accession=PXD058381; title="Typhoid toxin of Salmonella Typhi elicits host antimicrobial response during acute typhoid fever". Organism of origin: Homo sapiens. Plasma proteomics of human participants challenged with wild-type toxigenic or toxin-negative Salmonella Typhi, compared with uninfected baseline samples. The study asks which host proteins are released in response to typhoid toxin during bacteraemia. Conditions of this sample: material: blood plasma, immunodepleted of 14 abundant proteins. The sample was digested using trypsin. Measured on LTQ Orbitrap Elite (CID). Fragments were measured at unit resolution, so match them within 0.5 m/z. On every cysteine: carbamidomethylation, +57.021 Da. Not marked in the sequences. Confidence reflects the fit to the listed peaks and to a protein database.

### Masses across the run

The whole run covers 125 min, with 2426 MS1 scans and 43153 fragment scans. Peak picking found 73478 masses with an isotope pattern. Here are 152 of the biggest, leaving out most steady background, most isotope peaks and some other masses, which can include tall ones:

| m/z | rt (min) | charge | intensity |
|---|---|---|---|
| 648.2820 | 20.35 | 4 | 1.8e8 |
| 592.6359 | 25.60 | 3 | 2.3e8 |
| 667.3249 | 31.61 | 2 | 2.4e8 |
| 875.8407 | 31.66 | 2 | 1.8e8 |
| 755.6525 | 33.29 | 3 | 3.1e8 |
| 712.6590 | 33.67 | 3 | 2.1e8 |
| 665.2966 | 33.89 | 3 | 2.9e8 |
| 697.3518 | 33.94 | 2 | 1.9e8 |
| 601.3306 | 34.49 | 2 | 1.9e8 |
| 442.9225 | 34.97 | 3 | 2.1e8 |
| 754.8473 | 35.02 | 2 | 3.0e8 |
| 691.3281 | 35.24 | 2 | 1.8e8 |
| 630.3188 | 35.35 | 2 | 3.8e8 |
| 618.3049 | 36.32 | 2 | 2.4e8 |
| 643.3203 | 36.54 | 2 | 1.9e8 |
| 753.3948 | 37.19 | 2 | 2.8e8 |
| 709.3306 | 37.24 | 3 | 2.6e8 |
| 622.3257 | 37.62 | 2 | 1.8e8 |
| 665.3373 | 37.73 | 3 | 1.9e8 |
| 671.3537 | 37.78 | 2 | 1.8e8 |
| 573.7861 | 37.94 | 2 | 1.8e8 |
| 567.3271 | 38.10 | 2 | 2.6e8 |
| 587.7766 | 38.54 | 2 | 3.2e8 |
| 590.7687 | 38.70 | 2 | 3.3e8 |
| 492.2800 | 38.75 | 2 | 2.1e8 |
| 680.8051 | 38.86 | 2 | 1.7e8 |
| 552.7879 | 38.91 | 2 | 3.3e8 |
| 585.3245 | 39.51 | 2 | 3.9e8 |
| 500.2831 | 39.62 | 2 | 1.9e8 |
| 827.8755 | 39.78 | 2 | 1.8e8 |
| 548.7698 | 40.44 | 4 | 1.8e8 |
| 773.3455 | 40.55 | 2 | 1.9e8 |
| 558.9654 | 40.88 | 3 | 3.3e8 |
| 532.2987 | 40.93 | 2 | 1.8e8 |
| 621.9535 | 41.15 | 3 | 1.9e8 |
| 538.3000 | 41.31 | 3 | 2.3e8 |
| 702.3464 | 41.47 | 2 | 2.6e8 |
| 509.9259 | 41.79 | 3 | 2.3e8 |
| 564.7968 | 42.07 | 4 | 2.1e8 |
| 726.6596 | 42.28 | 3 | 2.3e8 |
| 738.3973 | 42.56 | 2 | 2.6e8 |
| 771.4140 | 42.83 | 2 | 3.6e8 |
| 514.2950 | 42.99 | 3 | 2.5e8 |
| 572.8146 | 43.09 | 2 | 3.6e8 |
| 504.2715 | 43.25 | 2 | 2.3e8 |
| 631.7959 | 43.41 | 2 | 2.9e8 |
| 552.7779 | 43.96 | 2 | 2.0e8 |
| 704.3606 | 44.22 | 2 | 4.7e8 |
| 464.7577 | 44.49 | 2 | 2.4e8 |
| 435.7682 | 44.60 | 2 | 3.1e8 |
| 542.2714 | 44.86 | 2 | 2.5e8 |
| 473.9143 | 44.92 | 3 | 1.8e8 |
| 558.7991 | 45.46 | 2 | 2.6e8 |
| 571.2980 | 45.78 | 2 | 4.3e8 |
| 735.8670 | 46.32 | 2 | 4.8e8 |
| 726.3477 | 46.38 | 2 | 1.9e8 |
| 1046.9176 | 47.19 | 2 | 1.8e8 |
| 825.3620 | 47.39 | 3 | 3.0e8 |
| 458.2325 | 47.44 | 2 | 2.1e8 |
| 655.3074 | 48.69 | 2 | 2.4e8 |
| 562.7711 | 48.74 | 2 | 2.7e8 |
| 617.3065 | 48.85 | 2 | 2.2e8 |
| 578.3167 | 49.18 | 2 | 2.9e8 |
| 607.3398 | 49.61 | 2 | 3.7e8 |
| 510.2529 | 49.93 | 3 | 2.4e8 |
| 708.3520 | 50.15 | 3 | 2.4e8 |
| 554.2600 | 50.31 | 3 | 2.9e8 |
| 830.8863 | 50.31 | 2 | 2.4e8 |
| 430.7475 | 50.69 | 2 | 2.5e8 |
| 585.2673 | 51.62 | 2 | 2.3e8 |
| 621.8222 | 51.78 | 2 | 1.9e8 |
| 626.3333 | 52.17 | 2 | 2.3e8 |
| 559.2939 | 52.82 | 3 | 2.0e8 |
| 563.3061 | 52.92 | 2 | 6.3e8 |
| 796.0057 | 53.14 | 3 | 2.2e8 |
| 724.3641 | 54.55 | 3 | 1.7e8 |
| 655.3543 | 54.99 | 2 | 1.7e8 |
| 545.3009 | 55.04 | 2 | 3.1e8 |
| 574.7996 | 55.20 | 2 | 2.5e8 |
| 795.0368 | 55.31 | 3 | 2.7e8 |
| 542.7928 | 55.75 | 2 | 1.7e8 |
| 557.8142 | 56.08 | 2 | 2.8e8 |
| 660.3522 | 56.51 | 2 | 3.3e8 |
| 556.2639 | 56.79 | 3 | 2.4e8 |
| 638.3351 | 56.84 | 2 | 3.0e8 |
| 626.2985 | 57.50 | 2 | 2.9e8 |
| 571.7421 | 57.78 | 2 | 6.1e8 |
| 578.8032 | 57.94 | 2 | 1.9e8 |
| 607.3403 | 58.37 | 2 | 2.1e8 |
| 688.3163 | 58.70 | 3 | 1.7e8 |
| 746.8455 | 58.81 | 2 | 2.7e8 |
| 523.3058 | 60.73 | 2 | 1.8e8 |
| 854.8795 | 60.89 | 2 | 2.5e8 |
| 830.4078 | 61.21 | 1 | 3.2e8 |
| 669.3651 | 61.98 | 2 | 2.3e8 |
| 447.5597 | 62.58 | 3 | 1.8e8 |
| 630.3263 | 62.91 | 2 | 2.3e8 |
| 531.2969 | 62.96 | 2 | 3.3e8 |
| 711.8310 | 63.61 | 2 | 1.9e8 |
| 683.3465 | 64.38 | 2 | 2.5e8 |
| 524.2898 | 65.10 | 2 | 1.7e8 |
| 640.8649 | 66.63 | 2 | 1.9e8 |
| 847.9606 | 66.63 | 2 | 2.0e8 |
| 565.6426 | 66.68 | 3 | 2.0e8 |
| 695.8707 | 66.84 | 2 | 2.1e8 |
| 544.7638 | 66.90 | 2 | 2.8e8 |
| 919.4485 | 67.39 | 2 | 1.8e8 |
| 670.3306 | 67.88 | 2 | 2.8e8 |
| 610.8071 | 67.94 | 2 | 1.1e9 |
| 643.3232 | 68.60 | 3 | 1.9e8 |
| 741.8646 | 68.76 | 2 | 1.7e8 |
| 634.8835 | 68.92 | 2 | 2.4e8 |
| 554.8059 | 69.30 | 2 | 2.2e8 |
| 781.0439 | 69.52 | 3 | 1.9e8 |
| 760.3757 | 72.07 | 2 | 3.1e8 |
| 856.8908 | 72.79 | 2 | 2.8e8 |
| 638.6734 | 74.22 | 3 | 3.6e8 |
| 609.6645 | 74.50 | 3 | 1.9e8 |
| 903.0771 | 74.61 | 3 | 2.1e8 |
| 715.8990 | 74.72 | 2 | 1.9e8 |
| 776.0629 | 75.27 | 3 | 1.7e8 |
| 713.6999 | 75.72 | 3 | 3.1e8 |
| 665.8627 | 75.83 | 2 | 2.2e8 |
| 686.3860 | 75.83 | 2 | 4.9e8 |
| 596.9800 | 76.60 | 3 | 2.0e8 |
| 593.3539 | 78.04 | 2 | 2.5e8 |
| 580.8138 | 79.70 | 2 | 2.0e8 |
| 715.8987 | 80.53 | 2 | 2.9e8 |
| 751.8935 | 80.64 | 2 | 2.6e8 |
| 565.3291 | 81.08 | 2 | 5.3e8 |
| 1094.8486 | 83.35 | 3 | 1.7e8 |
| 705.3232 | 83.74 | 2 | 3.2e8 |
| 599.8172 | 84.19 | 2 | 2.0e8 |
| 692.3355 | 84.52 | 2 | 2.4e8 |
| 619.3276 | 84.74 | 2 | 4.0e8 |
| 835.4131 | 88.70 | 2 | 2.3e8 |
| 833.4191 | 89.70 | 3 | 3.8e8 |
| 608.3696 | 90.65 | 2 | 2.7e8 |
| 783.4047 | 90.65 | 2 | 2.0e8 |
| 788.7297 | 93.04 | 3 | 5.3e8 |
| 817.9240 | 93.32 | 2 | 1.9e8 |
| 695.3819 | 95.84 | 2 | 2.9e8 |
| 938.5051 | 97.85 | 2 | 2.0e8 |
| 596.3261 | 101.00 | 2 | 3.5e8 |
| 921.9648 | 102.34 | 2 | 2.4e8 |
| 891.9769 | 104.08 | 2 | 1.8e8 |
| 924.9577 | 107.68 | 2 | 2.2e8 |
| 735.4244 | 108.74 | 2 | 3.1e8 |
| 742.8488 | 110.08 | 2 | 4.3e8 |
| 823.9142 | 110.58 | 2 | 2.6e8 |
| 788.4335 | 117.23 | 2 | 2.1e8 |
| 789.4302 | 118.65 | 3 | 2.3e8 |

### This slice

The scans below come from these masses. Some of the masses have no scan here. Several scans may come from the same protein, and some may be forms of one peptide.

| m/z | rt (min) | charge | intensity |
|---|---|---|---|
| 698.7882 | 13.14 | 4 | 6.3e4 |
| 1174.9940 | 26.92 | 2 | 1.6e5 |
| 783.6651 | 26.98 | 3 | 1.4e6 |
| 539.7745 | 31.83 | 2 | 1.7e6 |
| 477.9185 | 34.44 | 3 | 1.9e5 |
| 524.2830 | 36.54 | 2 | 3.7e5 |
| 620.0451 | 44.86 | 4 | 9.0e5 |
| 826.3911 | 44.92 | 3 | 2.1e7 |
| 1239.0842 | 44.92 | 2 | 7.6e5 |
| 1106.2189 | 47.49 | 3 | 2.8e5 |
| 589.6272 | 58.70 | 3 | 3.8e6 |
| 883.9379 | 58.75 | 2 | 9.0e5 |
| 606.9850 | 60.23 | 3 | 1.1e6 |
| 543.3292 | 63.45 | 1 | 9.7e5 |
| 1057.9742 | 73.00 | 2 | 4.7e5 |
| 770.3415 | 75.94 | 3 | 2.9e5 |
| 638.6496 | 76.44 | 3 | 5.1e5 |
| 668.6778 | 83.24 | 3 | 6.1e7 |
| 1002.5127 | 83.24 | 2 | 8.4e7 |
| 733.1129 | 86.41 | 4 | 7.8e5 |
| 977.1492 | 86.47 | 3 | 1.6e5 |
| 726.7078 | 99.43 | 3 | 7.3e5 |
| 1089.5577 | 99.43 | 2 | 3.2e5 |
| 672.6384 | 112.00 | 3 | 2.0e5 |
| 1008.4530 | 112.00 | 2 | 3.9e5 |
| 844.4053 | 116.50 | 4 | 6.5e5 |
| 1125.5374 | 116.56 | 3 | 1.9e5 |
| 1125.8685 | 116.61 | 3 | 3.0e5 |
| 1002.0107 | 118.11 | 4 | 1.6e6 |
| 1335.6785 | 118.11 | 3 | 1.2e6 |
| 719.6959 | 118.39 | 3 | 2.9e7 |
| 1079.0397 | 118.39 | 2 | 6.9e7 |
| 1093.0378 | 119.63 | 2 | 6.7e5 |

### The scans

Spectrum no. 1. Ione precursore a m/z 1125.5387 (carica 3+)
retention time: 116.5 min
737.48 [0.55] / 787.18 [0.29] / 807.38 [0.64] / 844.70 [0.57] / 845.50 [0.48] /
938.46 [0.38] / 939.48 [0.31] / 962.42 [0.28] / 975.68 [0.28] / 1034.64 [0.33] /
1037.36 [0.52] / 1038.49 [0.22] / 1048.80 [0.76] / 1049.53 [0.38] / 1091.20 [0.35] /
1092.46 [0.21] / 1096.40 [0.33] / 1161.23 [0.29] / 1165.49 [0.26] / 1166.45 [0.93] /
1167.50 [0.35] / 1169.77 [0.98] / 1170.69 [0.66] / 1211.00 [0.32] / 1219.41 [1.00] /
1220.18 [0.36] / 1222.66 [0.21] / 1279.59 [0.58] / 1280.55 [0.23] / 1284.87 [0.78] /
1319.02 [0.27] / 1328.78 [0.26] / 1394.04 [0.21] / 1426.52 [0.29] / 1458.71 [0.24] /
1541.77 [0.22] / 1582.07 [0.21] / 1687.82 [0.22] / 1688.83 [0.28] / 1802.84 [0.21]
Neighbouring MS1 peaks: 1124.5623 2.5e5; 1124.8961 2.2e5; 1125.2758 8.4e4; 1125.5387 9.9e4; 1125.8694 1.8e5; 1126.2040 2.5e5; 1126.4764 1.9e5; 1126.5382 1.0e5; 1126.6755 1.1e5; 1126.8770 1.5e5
Best hit: GRFPLYNLGFGHNVDFNFLEVMSMENNGR
Confidence: good, 90%
Protein: Inter-alpha-trypsin inhibitor heavy chain H1 (ITIH1, P19827)
Assigned peaks: 737.48 = b13++ or y19+++; 787.18 = b14++; 807.38 = y7; 844.70 = b15++ or y14++; 938.46 = y8; 1037.36 = y9; 1038.49 = y9 M+1; 1048.80 = b18++ or b27+++; 1165.49 = b10; 1166.45 = y10; 1167.50 = y10 M+1; 1169.77 = b20++; 1219.41 = b21++; 1222.66 = b11; 1279.59 = y11; 1280.55 = y11 M+1; 1284.87 = b22++; 1319.02 = b23-H2O++; 1426.52 = y12; 1687.82 = b15 or y14; 1802.84 = y15

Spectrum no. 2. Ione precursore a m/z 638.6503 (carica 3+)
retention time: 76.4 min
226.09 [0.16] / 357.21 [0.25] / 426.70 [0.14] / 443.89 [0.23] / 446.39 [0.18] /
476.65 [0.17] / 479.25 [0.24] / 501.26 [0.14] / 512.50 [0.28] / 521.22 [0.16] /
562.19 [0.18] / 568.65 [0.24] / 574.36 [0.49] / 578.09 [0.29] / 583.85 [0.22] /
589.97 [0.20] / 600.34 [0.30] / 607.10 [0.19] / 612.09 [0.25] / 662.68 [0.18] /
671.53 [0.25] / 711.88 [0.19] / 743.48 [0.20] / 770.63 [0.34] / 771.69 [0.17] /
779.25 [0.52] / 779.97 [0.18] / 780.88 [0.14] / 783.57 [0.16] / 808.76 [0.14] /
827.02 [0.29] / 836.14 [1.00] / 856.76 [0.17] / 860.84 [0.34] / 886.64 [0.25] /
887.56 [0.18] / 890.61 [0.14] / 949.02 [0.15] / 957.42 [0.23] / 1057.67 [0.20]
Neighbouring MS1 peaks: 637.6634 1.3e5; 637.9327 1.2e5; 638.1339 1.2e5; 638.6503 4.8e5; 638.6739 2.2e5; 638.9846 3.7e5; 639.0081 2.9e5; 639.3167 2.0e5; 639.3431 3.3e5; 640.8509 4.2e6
Best hit: DKICDLLVANNHFAHF
Confidence: fair, 75%
Runners-up: none of these - speculative, 25%
Protein: Inter-alpha-trypsin inhibitor heavy chain H1 (ITIH1, P19827), if the peptide is right
Assigned peaks: 226.09 = b2-H2O; 357.21 = b3; 443.89 = y7++; 479.25 = y8++ or b8++; 521.22 = y4; 583.85 = b15+++; 770.63 = b13++ or y13-H2O++; 779.25 = y13++; 827.02 = y14-H2O++; 836.14 = y14++; 957.42 = y8 or b8

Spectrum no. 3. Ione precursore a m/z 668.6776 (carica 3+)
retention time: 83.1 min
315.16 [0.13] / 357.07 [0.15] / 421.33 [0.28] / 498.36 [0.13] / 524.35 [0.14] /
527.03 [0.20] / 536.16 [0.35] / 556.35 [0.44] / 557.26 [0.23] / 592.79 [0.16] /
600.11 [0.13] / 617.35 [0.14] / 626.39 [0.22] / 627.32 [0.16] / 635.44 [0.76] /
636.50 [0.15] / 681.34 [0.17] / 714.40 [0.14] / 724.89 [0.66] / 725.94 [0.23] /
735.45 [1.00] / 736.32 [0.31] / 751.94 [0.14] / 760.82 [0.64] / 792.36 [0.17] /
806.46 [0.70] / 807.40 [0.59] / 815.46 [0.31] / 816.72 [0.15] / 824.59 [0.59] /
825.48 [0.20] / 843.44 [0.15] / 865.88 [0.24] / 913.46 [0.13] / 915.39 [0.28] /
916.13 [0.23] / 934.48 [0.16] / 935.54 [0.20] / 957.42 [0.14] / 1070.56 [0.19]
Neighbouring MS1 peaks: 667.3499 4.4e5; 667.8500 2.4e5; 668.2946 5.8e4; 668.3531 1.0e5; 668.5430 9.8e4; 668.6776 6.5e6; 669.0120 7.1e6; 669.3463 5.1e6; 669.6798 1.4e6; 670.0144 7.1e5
Best hit: GSLVQASEANLQAAQDFVR
Confidence: firm, 99%
Protein: Inter-alpha-trypsin inhibitor heavy chain H1 (ITIH1, P19827)
Assigned peaks: 421.33 = y3; 524.35 = y9++; 527.03 = b11-H2O++; 536.16 = b11++ or y4; 556.35 = b6; 600.11 = b12++; 626.39 = b7-NH3 or b13-H2O++; 635.44 = b13++; 681.34 = y12++; 724.89 = y13++; 735.45 = y6; 736.32 = y6 M+1; 760.82 = y14++; 792.36 = b16++; 806.46 = y7; 824.59 = y15++; 843.44 = b9; 865.88 = b17++; 915.39 = b18++; 934.48 = y8; 957.42 = b10; 1070.56 = b11

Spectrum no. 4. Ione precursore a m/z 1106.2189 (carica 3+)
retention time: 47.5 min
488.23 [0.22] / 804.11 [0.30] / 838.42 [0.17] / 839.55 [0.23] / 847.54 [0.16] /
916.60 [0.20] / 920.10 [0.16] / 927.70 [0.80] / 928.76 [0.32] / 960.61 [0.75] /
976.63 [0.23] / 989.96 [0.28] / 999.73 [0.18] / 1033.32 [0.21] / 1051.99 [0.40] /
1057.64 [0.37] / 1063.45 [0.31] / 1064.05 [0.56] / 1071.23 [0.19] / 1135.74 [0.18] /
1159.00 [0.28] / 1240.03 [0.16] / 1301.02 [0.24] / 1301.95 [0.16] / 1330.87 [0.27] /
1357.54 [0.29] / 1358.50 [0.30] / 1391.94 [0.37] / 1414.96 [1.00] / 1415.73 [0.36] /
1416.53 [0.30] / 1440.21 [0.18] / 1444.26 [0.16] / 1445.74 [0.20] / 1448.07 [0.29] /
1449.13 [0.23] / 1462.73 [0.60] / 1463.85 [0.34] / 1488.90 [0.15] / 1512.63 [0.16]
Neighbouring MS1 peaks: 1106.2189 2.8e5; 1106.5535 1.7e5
Best hit: KGHVLFRPTVSQQQSCPTCSTSLLN(deam)GHFK isolated at M+1
Confidence: fair, 80%
Runners-up: none of these - speculative, 20%
Protein: Inter-alpha-trypsin inhibitor heavy chain H1 (ITIH1, P19827), if the peptide is right
Assigned peaks: 488.23 = y4; 804.11 = b14++; 838.42 = b7; 847.54 = b15++; 916.60 = y8; 927.70 = b16++; 1063.45 = y28+++; 1135.74 = b10; 1240.03 = y22++; 1301.02 = b23++; 1357.54 = b24++; 1414.96 = b25++; 1445.74 = y13-NH3; 1448.07 = y25++; 1462.73 = y13; 1463.85 = y13 M+1

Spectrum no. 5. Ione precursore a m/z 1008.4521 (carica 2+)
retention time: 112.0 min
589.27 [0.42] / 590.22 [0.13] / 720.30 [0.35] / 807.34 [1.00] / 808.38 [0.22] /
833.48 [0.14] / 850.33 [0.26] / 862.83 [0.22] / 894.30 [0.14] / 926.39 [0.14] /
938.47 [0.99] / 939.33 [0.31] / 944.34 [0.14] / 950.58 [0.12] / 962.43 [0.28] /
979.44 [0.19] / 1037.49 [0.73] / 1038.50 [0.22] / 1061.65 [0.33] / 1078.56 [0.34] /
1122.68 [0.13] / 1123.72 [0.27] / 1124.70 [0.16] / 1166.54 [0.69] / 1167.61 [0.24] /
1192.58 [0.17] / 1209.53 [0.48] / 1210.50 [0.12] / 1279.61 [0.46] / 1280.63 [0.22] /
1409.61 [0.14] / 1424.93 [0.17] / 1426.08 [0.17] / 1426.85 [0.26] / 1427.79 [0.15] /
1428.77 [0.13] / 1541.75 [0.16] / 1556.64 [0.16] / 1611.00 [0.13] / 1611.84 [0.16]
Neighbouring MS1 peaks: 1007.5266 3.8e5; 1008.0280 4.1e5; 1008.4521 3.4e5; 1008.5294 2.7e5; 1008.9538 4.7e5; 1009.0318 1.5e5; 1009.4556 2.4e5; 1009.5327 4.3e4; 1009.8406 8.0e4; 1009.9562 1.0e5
Compared with scan 1, the neutral mass is about 1358.70 Da lighter. Recurring here: that scan's y7, y8, y9, y10, y11 and y12.
Best hit: NVDFNFLEVMSMENNGR
Confidence: firm, 99%
Protein: Inter-alpha-trypsin inhibitor heavy chain H1 (ITIH1, P19827)
Assigned peaks: 589.27 = y5; 720.30 = y6; 807.34 = y7; 808.38 = y7 M+1; 833.48 = b7-NH3; 850.33 = b7; 938.47 = y8; 939.33 = y8 M+1; 962.43 = b8-NH3; 979.44 = b8; 1037.49 = y9; 1038.50 = y9 M+1; 1078.56 = b9; 1166.54 = y10; 1167.61 = y10 M+1; 1192.58 = b10-NH3; 1209.53 = b10; 1210.50 = b10 M+1; 1279.61 = y11; 1280.63 = y11 M+1; 1409.61 = b12-H2O or y12-NH3; 1426.85 = y12; 1427.79 = y12 M+1; 1556.64 = b13

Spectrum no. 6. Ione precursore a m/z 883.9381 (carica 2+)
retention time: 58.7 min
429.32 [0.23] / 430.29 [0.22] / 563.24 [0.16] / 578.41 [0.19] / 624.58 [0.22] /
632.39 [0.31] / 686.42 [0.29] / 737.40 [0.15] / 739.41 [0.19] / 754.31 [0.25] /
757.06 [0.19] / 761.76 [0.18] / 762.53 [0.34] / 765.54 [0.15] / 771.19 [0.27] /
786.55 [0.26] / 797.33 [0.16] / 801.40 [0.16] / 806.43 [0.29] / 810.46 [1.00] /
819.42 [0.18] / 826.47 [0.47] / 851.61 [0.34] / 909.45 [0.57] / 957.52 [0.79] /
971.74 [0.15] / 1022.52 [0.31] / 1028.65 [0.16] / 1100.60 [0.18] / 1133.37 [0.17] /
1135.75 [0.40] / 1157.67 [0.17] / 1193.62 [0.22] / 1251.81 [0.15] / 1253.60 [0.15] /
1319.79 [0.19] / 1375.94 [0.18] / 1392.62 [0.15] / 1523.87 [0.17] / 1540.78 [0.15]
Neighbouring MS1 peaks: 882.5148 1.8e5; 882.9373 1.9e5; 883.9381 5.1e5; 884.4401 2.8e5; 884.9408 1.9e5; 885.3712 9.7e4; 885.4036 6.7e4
Best hit: DKICDLLVANNHFAH
Confidence: firm, 99%
Protein: Inter-alpha-trypsin inhibitor heavy chain H1 (ITIH1, P19827)
Assigned peaks: 632.39 = b5; 739.41 = y6; 762.53 = y13++; 771.19 = b13++; 806.43 = b14++; 810.46 = y7; 826.47 = y14++; 909.45 = y8; 957.52 = b8; 1022.52 = y9; 1028.65 = b9; 1135.75 = y10; 1392.62 = y12-H2O; 1523.87 = y13; 1540.78 = b13

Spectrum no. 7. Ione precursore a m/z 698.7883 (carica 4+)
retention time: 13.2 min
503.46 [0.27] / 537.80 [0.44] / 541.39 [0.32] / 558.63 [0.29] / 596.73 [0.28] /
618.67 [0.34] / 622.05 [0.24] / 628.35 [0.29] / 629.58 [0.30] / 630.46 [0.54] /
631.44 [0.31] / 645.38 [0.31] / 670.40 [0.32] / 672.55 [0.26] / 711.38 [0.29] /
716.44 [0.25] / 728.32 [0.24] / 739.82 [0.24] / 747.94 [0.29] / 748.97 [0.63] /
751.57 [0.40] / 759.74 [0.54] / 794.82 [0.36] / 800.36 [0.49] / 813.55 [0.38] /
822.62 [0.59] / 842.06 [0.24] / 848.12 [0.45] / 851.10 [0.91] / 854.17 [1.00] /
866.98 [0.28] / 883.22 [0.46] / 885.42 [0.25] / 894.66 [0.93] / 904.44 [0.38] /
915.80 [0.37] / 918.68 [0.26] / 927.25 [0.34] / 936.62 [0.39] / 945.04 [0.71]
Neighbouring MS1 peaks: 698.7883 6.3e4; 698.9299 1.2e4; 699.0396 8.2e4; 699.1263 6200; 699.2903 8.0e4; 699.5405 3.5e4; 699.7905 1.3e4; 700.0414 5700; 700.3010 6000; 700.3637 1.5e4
Best hit: GHYESGSGQ(deam)TSGFGQ(deam)HESGSGQSSGYSK
Confidence: tentative, 60%
Runners-up: GHYESGSGQ(deam)TSGFGQHESGSGQ(deam)SSGYSK - speculative, 15%; none of these - speculative, 25%
Too few site-determining ions to place the modification firmly.
Protein: Hornerin (HRNR, Q86YZ3), a common contaminant, if the peptide is right
Assigned peaks for the leading candidate: 503.46 = b10++; 541.39 = y5; 596.73 = y18+++; 628.35 = y6; 711.38 = y14-H2O++; 748.97 = y15++; 813.55 = y8; 822.62 = y16++; 842.06 = y17-H2O++; 851.10 = y17++; 894.66 = y18++; 904.44 = b9; 918.68 = b18++; 945.04 = y19++

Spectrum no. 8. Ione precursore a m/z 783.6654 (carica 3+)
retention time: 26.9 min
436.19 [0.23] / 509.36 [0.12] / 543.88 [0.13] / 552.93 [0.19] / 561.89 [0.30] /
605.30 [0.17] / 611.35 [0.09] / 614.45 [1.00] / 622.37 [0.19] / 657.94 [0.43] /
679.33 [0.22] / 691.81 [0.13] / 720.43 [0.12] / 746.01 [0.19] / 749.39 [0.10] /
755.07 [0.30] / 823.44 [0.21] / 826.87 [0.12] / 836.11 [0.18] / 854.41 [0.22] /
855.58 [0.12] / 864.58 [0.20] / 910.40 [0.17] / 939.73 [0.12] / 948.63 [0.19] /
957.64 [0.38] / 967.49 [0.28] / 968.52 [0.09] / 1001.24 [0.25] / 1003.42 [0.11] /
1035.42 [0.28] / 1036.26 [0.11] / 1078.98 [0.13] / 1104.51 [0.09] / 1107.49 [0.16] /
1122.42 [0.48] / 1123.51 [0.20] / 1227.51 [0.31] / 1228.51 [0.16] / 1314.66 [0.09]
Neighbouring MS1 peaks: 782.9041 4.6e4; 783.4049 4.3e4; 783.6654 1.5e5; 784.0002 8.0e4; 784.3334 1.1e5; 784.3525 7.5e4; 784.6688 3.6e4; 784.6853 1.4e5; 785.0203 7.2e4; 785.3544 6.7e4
Best hit: HGSGSGQSSSYSPYGSGSGWSSSR
Confidence: good, 90%
Protein: Hornerin (HRNR, Q86YZ3), a common contaminant
Assigned peaks: 436.19 = y4; 552.93 = b12-H2O++; 561.89 = b12++; 605.30 = y5-NH3 or y12-H2O++; 611.35 = b7; 614.45 = y12++; 622.37 = y5; 657.94 = y13++; 679.33 = y6; 691.81 = b14++; 720.43 = b15++; 749.39 = y7-NH3; 755.07 = b16-H2O++; 823.44 = y8; 836.11 = b18++; 854.41 = b10-H2O; 855.58 = b10-H2O M+1; 864.58 = b19++; 910.40 = y9; 948.63 = b20-H2O++; 957.64 = b20++; 967.49 = y10; 968.52 = y10 M+1; 1001.24 = b21++; 1035.42 = b11; 1036.26 = b11 M+1; 1078.98 = b23-H2O++; 1122.42 = b12; 1123.51 = b12 M+1; 1227.51 = y12; 1228.51 = y12 M+1; 1314.66 = y13

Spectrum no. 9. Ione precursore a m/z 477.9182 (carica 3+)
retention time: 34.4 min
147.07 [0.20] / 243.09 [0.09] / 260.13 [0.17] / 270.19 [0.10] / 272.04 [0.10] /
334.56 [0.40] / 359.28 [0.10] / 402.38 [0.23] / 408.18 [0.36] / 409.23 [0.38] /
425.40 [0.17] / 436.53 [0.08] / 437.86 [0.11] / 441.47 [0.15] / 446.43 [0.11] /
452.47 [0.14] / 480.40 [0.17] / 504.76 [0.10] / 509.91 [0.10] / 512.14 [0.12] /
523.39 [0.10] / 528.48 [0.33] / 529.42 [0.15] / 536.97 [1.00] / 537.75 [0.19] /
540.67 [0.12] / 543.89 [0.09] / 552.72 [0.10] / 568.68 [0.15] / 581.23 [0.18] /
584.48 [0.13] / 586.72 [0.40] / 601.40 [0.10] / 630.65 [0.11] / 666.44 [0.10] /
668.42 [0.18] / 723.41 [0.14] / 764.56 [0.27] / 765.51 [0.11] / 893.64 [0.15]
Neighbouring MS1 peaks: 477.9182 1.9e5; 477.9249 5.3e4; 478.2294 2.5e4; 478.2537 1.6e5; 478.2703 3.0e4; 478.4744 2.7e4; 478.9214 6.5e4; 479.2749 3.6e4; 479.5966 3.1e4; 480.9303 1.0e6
Best hit: RN(deam)HMQYEIVIK
Confidence: tentative, 50%
Runners-up: RNHMQ(deam)YEIVIK - tentative, 40%
Too few site-determining ions to place the modification firmly.
Protein: Inter-alpha-trypsin inhibitor heavy chain H1 (ITIH1, P19827)
Assigned peaks for the leading candidate: 147.07 = y1; 260.13 = y2; 272.04 = b2 or b6-H2O+++; 334.56 = b5++; 359.28 = y3; 409.23 = b3; 528.48 = b8-H2O++; 536.97 = b8++; 581.23 = y9++; 586.72 = b9++; 601.40 = y5; 668.42 = b5; 764.56 = y6; 765.51 = y6 M+1

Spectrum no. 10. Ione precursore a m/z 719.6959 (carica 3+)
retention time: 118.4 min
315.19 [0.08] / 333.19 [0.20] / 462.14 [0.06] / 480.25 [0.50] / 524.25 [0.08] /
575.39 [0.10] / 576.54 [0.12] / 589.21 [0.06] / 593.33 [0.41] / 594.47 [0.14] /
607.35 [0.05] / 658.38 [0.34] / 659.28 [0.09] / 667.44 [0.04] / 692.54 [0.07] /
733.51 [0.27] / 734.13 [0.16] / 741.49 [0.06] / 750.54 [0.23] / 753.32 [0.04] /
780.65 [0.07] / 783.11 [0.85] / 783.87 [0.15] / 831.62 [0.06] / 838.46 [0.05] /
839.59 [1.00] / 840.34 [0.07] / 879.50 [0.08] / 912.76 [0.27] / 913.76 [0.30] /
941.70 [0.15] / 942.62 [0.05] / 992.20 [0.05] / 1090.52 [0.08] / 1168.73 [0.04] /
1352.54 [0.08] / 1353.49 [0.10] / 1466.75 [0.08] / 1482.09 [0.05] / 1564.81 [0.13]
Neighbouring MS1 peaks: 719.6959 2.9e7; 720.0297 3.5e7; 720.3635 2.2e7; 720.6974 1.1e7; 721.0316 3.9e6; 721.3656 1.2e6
Best hit: ILGDMQPGDYFDLVLFGTR
Confidence: good, 90%
Protein: Inter-alpha-trypsin inhibitor heavy chain H1 (ITIH1, P19827)
Assigned peaks: 315.19 = y3-H2O; 333.19 = y3; 462.14 = y4-H2O; 480.25 = y4; 575.39 = y5-H2O; 593.33 = y5; 594.47 = y5 M+1; 658.38 = b6; 659.28 = b6 M+1; 692.54 = y6; 733.51 = b13++; 741.49 = y13-H2O++; 750.54 = y13++; 783.11 = b14++; 839.59 = b15++; 912.76 = b16++; 941.70 = b17++; 992.20 = b18++; 1090.52 = b10; 1352.54 = b12; 1564.81 = b14

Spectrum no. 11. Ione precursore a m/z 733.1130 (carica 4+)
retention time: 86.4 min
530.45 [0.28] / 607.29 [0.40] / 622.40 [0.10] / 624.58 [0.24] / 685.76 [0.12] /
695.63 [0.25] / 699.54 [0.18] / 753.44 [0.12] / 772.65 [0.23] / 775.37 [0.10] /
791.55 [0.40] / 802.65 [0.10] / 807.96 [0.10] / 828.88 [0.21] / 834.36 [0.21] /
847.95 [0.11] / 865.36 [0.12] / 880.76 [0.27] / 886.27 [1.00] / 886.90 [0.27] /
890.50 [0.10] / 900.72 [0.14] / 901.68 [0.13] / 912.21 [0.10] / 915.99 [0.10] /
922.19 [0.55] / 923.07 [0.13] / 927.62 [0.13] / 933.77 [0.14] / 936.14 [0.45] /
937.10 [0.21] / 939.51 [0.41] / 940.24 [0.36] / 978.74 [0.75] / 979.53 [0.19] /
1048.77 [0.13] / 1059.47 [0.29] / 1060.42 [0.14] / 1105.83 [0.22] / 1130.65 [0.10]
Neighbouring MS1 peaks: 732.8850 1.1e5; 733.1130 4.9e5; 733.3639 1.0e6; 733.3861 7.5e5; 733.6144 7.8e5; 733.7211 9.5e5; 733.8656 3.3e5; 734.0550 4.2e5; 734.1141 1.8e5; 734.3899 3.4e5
Best hit: ICDLLVANNHFAHFFAPQNLTNMNK
Confidence: good, 90%
Protein: Inter-alpha-trypsin inhibitor heavy chain H1 (ITIH1, P19827)
Assigned peaks: 530.45 = y9++; 607.29 = y5; 699.54 = b18+++; 753.44 = b13++; 834.36 = y7; 847.95 = y22+++; 886.27 = y23+++; 890.50 = y15++ or b23+++; 900.72 = b15++; 936.14 = b16++; 939.51 = y24+++; 1048.77 = b18++; 1059.47 = y9; 1060.42 = y9 M+1; 1105.83 = b19++; 1130.65 = y10

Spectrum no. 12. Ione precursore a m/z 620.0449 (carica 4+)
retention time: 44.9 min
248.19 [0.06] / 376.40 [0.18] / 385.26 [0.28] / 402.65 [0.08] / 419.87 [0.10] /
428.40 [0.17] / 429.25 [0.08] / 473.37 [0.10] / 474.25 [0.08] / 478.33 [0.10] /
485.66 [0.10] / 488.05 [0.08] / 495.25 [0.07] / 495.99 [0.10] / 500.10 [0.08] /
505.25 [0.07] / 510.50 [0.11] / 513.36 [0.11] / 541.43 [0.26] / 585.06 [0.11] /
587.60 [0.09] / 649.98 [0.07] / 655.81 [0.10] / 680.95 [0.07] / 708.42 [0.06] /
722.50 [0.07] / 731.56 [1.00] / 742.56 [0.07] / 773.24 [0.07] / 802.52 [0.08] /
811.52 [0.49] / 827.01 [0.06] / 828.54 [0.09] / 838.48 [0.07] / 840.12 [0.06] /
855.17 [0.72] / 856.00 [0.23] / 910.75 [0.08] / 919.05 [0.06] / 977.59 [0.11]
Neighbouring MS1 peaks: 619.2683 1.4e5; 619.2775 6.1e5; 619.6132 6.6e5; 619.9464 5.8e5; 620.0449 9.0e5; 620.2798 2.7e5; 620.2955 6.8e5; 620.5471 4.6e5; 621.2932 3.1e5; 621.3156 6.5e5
Best hit: PTVSQQQSCPTCSTSLLNGHFK
Confidence: good, 90%
Protein: Inter-alpha-trypsin inhibitor heavy chain H1 (ITIH1, P19827)
Assigned peaks: 385.26 = b4; 488.05 = y13+++; 495.25 = b5-H2O; 513.36 = b5; 541.43 = y14+++; 655.81 = y17+++; 731.56 = y13++ or b13++; 802.52 = y14-H2O++; 811.52 = y14++; 828.54 = y7; 838.48 = b8-H2O; 855.17 = y15++; 919.05 = y16++

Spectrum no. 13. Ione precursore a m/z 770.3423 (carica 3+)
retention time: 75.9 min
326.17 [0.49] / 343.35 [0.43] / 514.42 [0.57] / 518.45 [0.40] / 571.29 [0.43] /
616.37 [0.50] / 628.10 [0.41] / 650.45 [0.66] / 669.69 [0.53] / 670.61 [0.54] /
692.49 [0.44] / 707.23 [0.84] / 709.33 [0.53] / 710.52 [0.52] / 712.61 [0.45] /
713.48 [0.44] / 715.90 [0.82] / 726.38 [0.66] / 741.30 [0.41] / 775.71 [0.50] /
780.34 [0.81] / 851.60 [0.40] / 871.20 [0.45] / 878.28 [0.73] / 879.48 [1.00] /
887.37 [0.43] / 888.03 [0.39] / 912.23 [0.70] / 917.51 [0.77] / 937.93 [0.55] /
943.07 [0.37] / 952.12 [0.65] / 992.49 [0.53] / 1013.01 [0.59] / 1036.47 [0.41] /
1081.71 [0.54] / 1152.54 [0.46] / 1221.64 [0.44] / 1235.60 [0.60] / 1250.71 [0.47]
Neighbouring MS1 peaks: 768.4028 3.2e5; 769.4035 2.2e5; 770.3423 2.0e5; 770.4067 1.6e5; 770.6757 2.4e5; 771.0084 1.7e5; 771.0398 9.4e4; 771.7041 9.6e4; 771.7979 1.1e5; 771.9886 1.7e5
Best hit: AHGEGQEFSITCLVDEEEMK
Confidence: good, 90%
Protein: Inter-alpha-trypsin inhibitor heavy chain H1 (ITIH1, P19827)
Assigned peaks: 709.33 = b7; 715.90 = b13++; 780.34 = y6; 879.48 = y7; 887.37 = b16++; 952.12 = b17++; 992.49 = y8; 1152.54 = y9

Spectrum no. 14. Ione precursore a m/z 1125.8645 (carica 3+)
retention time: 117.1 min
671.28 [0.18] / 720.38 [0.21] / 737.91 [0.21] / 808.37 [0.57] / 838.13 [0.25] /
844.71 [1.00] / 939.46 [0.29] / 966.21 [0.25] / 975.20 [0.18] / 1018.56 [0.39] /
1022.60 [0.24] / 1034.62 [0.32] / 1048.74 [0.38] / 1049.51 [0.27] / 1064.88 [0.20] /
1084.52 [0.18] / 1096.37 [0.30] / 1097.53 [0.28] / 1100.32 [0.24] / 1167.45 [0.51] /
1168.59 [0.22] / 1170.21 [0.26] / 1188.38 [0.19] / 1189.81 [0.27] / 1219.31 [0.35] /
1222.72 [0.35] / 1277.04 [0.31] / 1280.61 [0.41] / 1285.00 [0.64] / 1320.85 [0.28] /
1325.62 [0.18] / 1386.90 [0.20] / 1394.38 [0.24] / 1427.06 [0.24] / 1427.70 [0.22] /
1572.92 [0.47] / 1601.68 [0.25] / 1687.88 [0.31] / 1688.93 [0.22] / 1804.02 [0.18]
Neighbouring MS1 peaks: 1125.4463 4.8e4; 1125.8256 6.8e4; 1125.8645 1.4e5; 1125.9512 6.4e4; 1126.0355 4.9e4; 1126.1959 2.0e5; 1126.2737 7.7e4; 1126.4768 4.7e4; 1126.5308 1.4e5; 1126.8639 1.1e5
Relative to scan 1, the neutral mass is about 0.98 Da heavier. The peaks in common include scan 1's b11, b21++ and b22++.
Best hit: GRFPLYNLGFGHNVDFNFLEVMSMENN(deam)GR
Confidence: fair, 65%
Runners-up: GRFPLYNLGFGHNVDFNFLEVMSMEN(deam)NGR - speculative, 20%; none of these - speculative, 15%
Too few site-determining ions to place the modification firmly.
Protein: Inter-alpha-trypsin inhibitor heavy chain H1 (ITIH1, P19827), if the peptide is right
Assigned peaks for the leading candidate: 808.37 = y7; 844.71 = b15++; 939.46 = y8; 966.21 = b17-H2O++; 975.20 = b17++; 1018.56 = b9; 1048.74 = b18++; 1167.45 = y10; 1168.59 = y10 M+1; 1219.31 = b21++; 1222.72 = b11; 1280.61 = y11; 1285.00 = b22++; 1427.70 = y12; 1572.92 = b27++ or b14; 1601.68 = b28++; 1687.88 = b15; 1688.93 = b15 M+1

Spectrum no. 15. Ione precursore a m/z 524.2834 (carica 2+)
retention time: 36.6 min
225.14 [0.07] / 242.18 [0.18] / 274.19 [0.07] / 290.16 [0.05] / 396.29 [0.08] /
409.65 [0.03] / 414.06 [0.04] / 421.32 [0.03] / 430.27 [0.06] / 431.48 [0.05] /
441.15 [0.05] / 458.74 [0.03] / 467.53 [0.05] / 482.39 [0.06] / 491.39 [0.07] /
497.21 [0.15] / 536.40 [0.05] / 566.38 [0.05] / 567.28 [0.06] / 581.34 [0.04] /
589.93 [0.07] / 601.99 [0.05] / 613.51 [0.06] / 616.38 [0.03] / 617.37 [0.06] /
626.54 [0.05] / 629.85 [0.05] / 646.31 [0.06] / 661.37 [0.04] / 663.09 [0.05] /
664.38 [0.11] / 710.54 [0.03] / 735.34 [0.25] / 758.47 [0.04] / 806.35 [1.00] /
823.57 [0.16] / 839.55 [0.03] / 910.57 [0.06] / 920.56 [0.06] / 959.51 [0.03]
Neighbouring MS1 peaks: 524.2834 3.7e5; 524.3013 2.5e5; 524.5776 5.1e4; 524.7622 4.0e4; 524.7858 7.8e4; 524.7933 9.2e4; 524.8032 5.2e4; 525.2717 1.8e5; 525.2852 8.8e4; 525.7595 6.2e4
Against scan 3, the neutral mass is about 956.46 Da lighter. Shared peaks include that scan's y3, y6 and y7.
Best hit: LQAAQDFVR
Confidence: firm, 99%
Protein: Inter-alpha-trypsin inhibitor heavy chain H1 (ITIH1, P19827)
Assigned peaks: 225.14 = b2-NH3; 242.18 = b2; 274.19 = y2; 421.32 = y3; 536.40 = y4; 646.31 = y5-H2O; 664.38 = y5; 735.34 = y6; 806.35 = y7

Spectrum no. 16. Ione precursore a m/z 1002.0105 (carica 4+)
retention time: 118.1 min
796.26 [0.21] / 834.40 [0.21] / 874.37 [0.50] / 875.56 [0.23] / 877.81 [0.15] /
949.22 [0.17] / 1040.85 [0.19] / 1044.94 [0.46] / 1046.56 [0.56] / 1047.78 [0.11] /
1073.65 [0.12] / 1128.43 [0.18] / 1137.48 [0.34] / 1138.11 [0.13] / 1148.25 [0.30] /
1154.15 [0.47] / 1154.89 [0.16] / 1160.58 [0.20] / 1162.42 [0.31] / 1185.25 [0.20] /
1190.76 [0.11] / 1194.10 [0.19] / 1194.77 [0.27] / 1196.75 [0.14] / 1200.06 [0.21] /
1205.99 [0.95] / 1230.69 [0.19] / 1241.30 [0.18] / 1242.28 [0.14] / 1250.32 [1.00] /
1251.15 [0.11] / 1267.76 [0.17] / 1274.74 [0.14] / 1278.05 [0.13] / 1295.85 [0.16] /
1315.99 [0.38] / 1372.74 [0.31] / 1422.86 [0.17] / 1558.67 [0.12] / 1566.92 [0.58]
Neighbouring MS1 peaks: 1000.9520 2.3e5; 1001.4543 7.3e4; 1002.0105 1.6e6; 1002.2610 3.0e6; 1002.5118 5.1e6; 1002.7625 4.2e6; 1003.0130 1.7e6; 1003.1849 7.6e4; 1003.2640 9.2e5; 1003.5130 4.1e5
Best hit: GIEILNQVQESLPELSNHASILIMLTDGDPTEGVTDR
Confidence: good, 90%
Protein: Inter-alpha-trypsin inhibitor heavy chain H1 (ITIH1, P19827)
Assigned peaks: 874.37 = y8; 875.56 = y8 M+1; 1046.56 = y10; 1137.48 = b21++; 1194.10 = b22++; 1241.30 = b23-H2O++; 1250.32 = b23++; 1315.99 = b24++; 1422.86 = b26++

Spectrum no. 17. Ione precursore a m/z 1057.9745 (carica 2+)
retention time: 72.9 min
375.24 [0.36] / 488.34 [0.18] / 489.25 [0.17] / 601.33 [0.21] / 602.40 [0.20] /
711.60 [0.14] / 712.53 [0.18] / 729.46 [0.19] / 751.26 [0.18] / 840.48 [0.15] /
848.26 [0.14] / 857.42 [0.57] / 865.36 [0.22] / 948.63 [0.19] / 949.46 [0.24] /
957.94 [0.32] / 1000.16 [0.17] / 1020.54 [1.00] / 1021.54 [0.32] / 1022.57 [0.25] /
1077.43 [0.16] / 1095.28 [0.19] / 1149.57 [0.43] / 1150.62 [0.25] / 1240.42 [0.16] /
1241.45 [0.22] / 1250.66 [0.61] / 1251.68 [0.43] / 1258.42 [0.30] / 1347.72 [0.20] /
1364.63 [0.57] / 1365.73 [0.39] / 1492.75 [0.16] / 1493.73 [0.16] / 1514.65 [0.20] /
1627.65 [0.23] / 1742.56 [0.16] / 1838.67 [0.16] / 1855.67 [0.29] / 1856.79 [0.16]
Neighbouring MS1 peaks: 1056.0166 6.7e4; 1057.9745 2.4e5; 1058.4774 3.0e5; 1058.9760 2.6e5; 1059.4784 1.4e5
Best hit: unknown

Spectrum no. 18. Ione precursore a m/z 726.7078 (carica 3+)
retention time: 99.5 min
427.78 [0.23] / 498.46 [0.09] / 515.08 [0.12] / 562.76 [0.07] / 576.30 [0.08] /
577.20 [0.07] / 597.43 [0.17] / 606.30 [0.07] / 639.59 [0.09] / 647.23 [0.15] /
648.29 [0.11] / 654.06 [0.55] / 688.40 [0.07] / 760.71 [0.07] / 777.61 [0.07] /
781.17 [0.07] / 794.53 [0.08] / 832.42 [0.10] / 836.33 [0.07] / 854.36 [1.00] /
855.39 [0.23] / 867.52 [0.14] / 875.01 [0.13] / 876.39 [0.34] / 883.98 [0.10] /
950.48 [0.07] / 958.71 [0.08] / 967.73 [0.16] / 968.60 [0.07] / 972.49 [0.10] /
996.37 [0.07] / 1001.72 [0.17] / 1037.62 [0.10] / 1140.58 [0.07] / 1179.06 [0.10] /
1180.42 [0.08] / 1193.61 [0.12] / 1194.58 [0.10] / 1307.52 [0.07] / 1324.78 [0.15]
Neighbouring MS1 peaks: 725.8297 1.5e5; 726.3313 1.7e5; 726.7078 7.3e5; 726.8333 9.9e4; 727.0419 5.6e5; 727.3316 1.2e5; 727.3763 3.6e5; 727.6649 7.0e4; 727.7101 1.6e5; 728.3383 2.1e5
Best hit: GIEILNQVQESLPELSNHAS
Confidence: good, 90%
Protein: Inter-alpha-trypsin inhibitor heavy chain H1 (ITIH1, P19827)
Assigned peaks: 427.78 = y8++; 498.46 = b9++ or a5; 515.08 = y5; 562.76 = b10++; 597.43 = b11-H2O++; 606.30 = b11++; 654.06 = b12-H2O++; 832.42 = b15++; 836.33 = y8-H2O; 854.36 = y8; 855.39 = y8 M+1; 867.52 = b8; 876.39 = b16++; 950.48 = y9-NH3; 1001.72 = b18++; 1193.61 = b11-H2O; 1194.58 = b11-H2O M+1; 1324.78 = b12

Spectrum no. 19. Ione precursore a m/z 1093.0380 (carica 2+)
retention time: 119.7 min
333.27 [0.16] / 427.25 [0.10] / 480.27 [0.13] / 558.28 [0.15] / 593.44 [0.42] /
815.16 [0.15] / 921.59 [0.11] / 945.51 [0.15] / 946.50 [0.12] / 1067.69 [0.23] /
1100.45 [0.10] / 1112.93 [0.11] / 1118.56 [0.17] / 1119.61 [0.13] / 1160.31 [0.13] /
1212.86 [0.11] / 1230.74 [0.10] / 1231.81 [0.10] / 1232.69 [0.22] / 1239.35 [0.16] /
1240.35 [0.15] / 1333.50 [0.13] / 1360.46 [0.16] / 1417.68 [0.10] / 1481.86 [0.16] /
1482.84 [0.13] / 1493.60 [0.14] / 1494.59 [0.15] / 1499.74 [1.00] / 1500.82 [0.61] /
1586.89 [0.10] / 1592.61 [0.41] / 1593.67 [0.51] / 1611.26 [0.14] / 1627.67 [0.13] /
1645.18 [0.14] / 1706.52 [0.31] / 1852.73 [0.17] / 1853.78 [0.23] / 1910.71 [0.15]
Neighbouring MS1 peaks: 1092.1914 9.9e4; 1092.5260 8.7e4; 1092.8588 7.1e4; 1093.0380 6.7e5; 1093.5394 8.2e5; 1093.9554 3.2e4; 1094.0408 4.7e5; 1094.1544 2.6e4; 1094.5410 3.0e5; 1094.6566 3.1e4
Relative to scan 10, the neutral mass is about 28.00 Da heavier. Recurring here: scan 10's y3, y4 and y5. Shifted by that mass: that scan's b10 to 1118.56, b14 to 1592.61.
Best hit: (fo)-ILGDMQPGDYFDLVLFGTR
Confidence: good, 90%
Protein: Inter-alpha-trypsin inhibitor heavy chain H1 (ITIH1, P19827)
Assigned peaks: 333.27 = y3; 427.25 = b4; 480.27 = y4; 558.28 = b5; 593.44 = y5; 1067.69 = y9; 1100.45 = b10-H2O; 1118.56 = b10; 1119.61 = b10 M+1; 1230.74 = y10; 1481.86 = y13-H2O; 1482.84 = y13-H2O M+1; 1493.60 = b13; 1494.59 = b13 M+1; 1499.74 = y13; 1500.82 = y13 M+1; 1592.61 = b14; 1593.67 = b14 M+1; 1627.67 = y14; 1852.73 = b16; 1853.78 = b16 M+1

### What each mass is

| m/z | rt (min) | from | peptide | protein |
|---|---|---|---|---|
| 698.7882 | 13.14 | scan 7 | GHYESGSGQ(deam)TSGFGQ(deam)HESGSGQSSGYSK (uncertain) | HRNR, a contaminant, if the peptide is right |
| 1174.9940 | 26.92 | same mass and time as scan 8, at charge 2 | HGSGSGQSSSYSPYGSGSGWSSSR | HRNR, a contaminant |
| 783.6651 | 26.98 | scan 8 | HGSGSGQSSSYSPYGSGSGWSSSR | HRNR, a contaminant |
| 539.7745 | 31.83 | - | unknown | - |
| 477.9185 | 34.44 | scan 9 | RN(deam)HMQYEIVIK (site uncertain) | ITIH1 |
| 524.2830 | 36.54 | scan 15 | LQAAQDFVR | ITIH1 |
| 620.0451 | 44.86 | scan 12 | PTVSQQQSCPTCSTSLLNGHFK | ITIH1 |
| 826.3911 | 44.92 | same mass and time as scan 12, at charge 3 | PTVSQQQSCPTCSTSLLNGHFK | ITIH1 |
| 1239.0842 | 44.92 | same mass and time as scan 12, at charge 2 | PTVSQQQSCPTCSTSLLNGHFK | ITIH1 |
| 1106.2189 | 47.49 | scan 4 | KGHVLFRPTVSQQQSCPTCSTSLLN(deam)GHFK isolated at M+1 (uncertain) | ITIH1, if the peptide is right |
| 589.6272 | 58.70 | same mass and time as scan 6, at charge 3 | DKICDLLVANNHFAH | ITIH1 |
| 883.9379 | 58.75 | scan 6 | DKICDLLVANNHFAH | ITIH1 |
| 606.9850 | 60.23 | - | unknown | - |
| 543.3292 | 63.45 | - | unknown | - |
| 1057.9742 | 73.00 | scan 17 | unknown | - |
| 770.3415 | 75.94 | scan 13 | AHGEGQEFSITCLVDEEEMK | ITIH1 |
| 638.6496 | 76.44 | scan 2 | DKICDLLVANNHFAHF (uncertain) | ITIH1, if the peptide is right |
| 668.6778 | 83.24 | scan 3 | GSLVQASEANLQAAQDFVR | ITIH1 |
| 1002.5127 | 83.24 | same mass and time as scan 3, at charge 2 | GSLVQASEANLQAAQDFVR | ITIH1 |
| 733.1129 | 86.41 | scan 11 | ICDLLVANNHFAHFFAPQNLTNMNK | ITIH1 |
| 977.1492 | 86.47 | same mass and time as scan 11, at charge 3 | ICDLLVANNHFAHFFAPQNLTNMNK | ITIH1 |
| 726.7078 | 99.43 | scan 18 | GIEILNQVQESLPELSNHAS | ITIH1 |
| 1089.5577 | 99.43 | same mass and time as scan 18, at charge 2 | GIEILNQVQESLPELSNHAS | ITIH1 |
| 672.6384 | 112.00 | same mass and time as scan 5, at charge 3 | NVDFNFLEVMSMENNGR | ITIH1 |
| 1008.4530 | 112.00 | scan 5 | NVDFNFLEVMSMENNGR | ITIH1 |
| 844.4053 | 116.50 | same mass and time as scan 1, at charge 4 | GRFPLYNLGFGHNVDFNFLEVMSMENNGR | ITIH1 |
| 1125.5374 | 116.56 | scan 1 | GRFPLYNLGFGHNVDFNFLEVMSMENNGR | ITIH1 |
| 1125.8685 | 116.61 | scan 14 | GRFPLYNLGFGHNVDFNFLEVMSMENN(deam)GR (uncertain) | ITIH1, if the peptide is right |
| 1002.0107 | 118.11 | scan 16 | GIEILNQVQESLPELSNHASILIMLTDGDPTEGVTDR | ITIH1 |
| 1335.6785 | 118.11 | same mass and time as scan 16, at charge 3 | GIEILNQVQESLPELSNHASILIMLTDGDPTEGVTDR | ITIH1 |
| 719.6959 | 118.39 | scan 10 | ILGDMQPGDYFDLVLFGTR | ITIH1 |
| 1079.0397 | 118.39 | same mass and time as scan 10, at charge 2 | ILGDMQPGDYFDLVLFGTR | ITIH1 |
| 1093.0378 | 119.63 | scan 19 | (fo)-ILGDMQPGDYFDLVLFGTR | ITIH1 |

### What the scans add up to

- Scans 1, 3, 5, 6, 9, 10, 11, 12, 13, 15, 16, 18 and 19: 12 peptides of Inter-alpha-trypsin inhibitor heavy chain H1 (ITIH1, P19827). These scans cover residues 170-180, 236-257, 265-291, 318-336, 342-360, 377-413, 426-454 and 529-548 of its 911 residues. Scans 2, 4 and 14 may belong here too.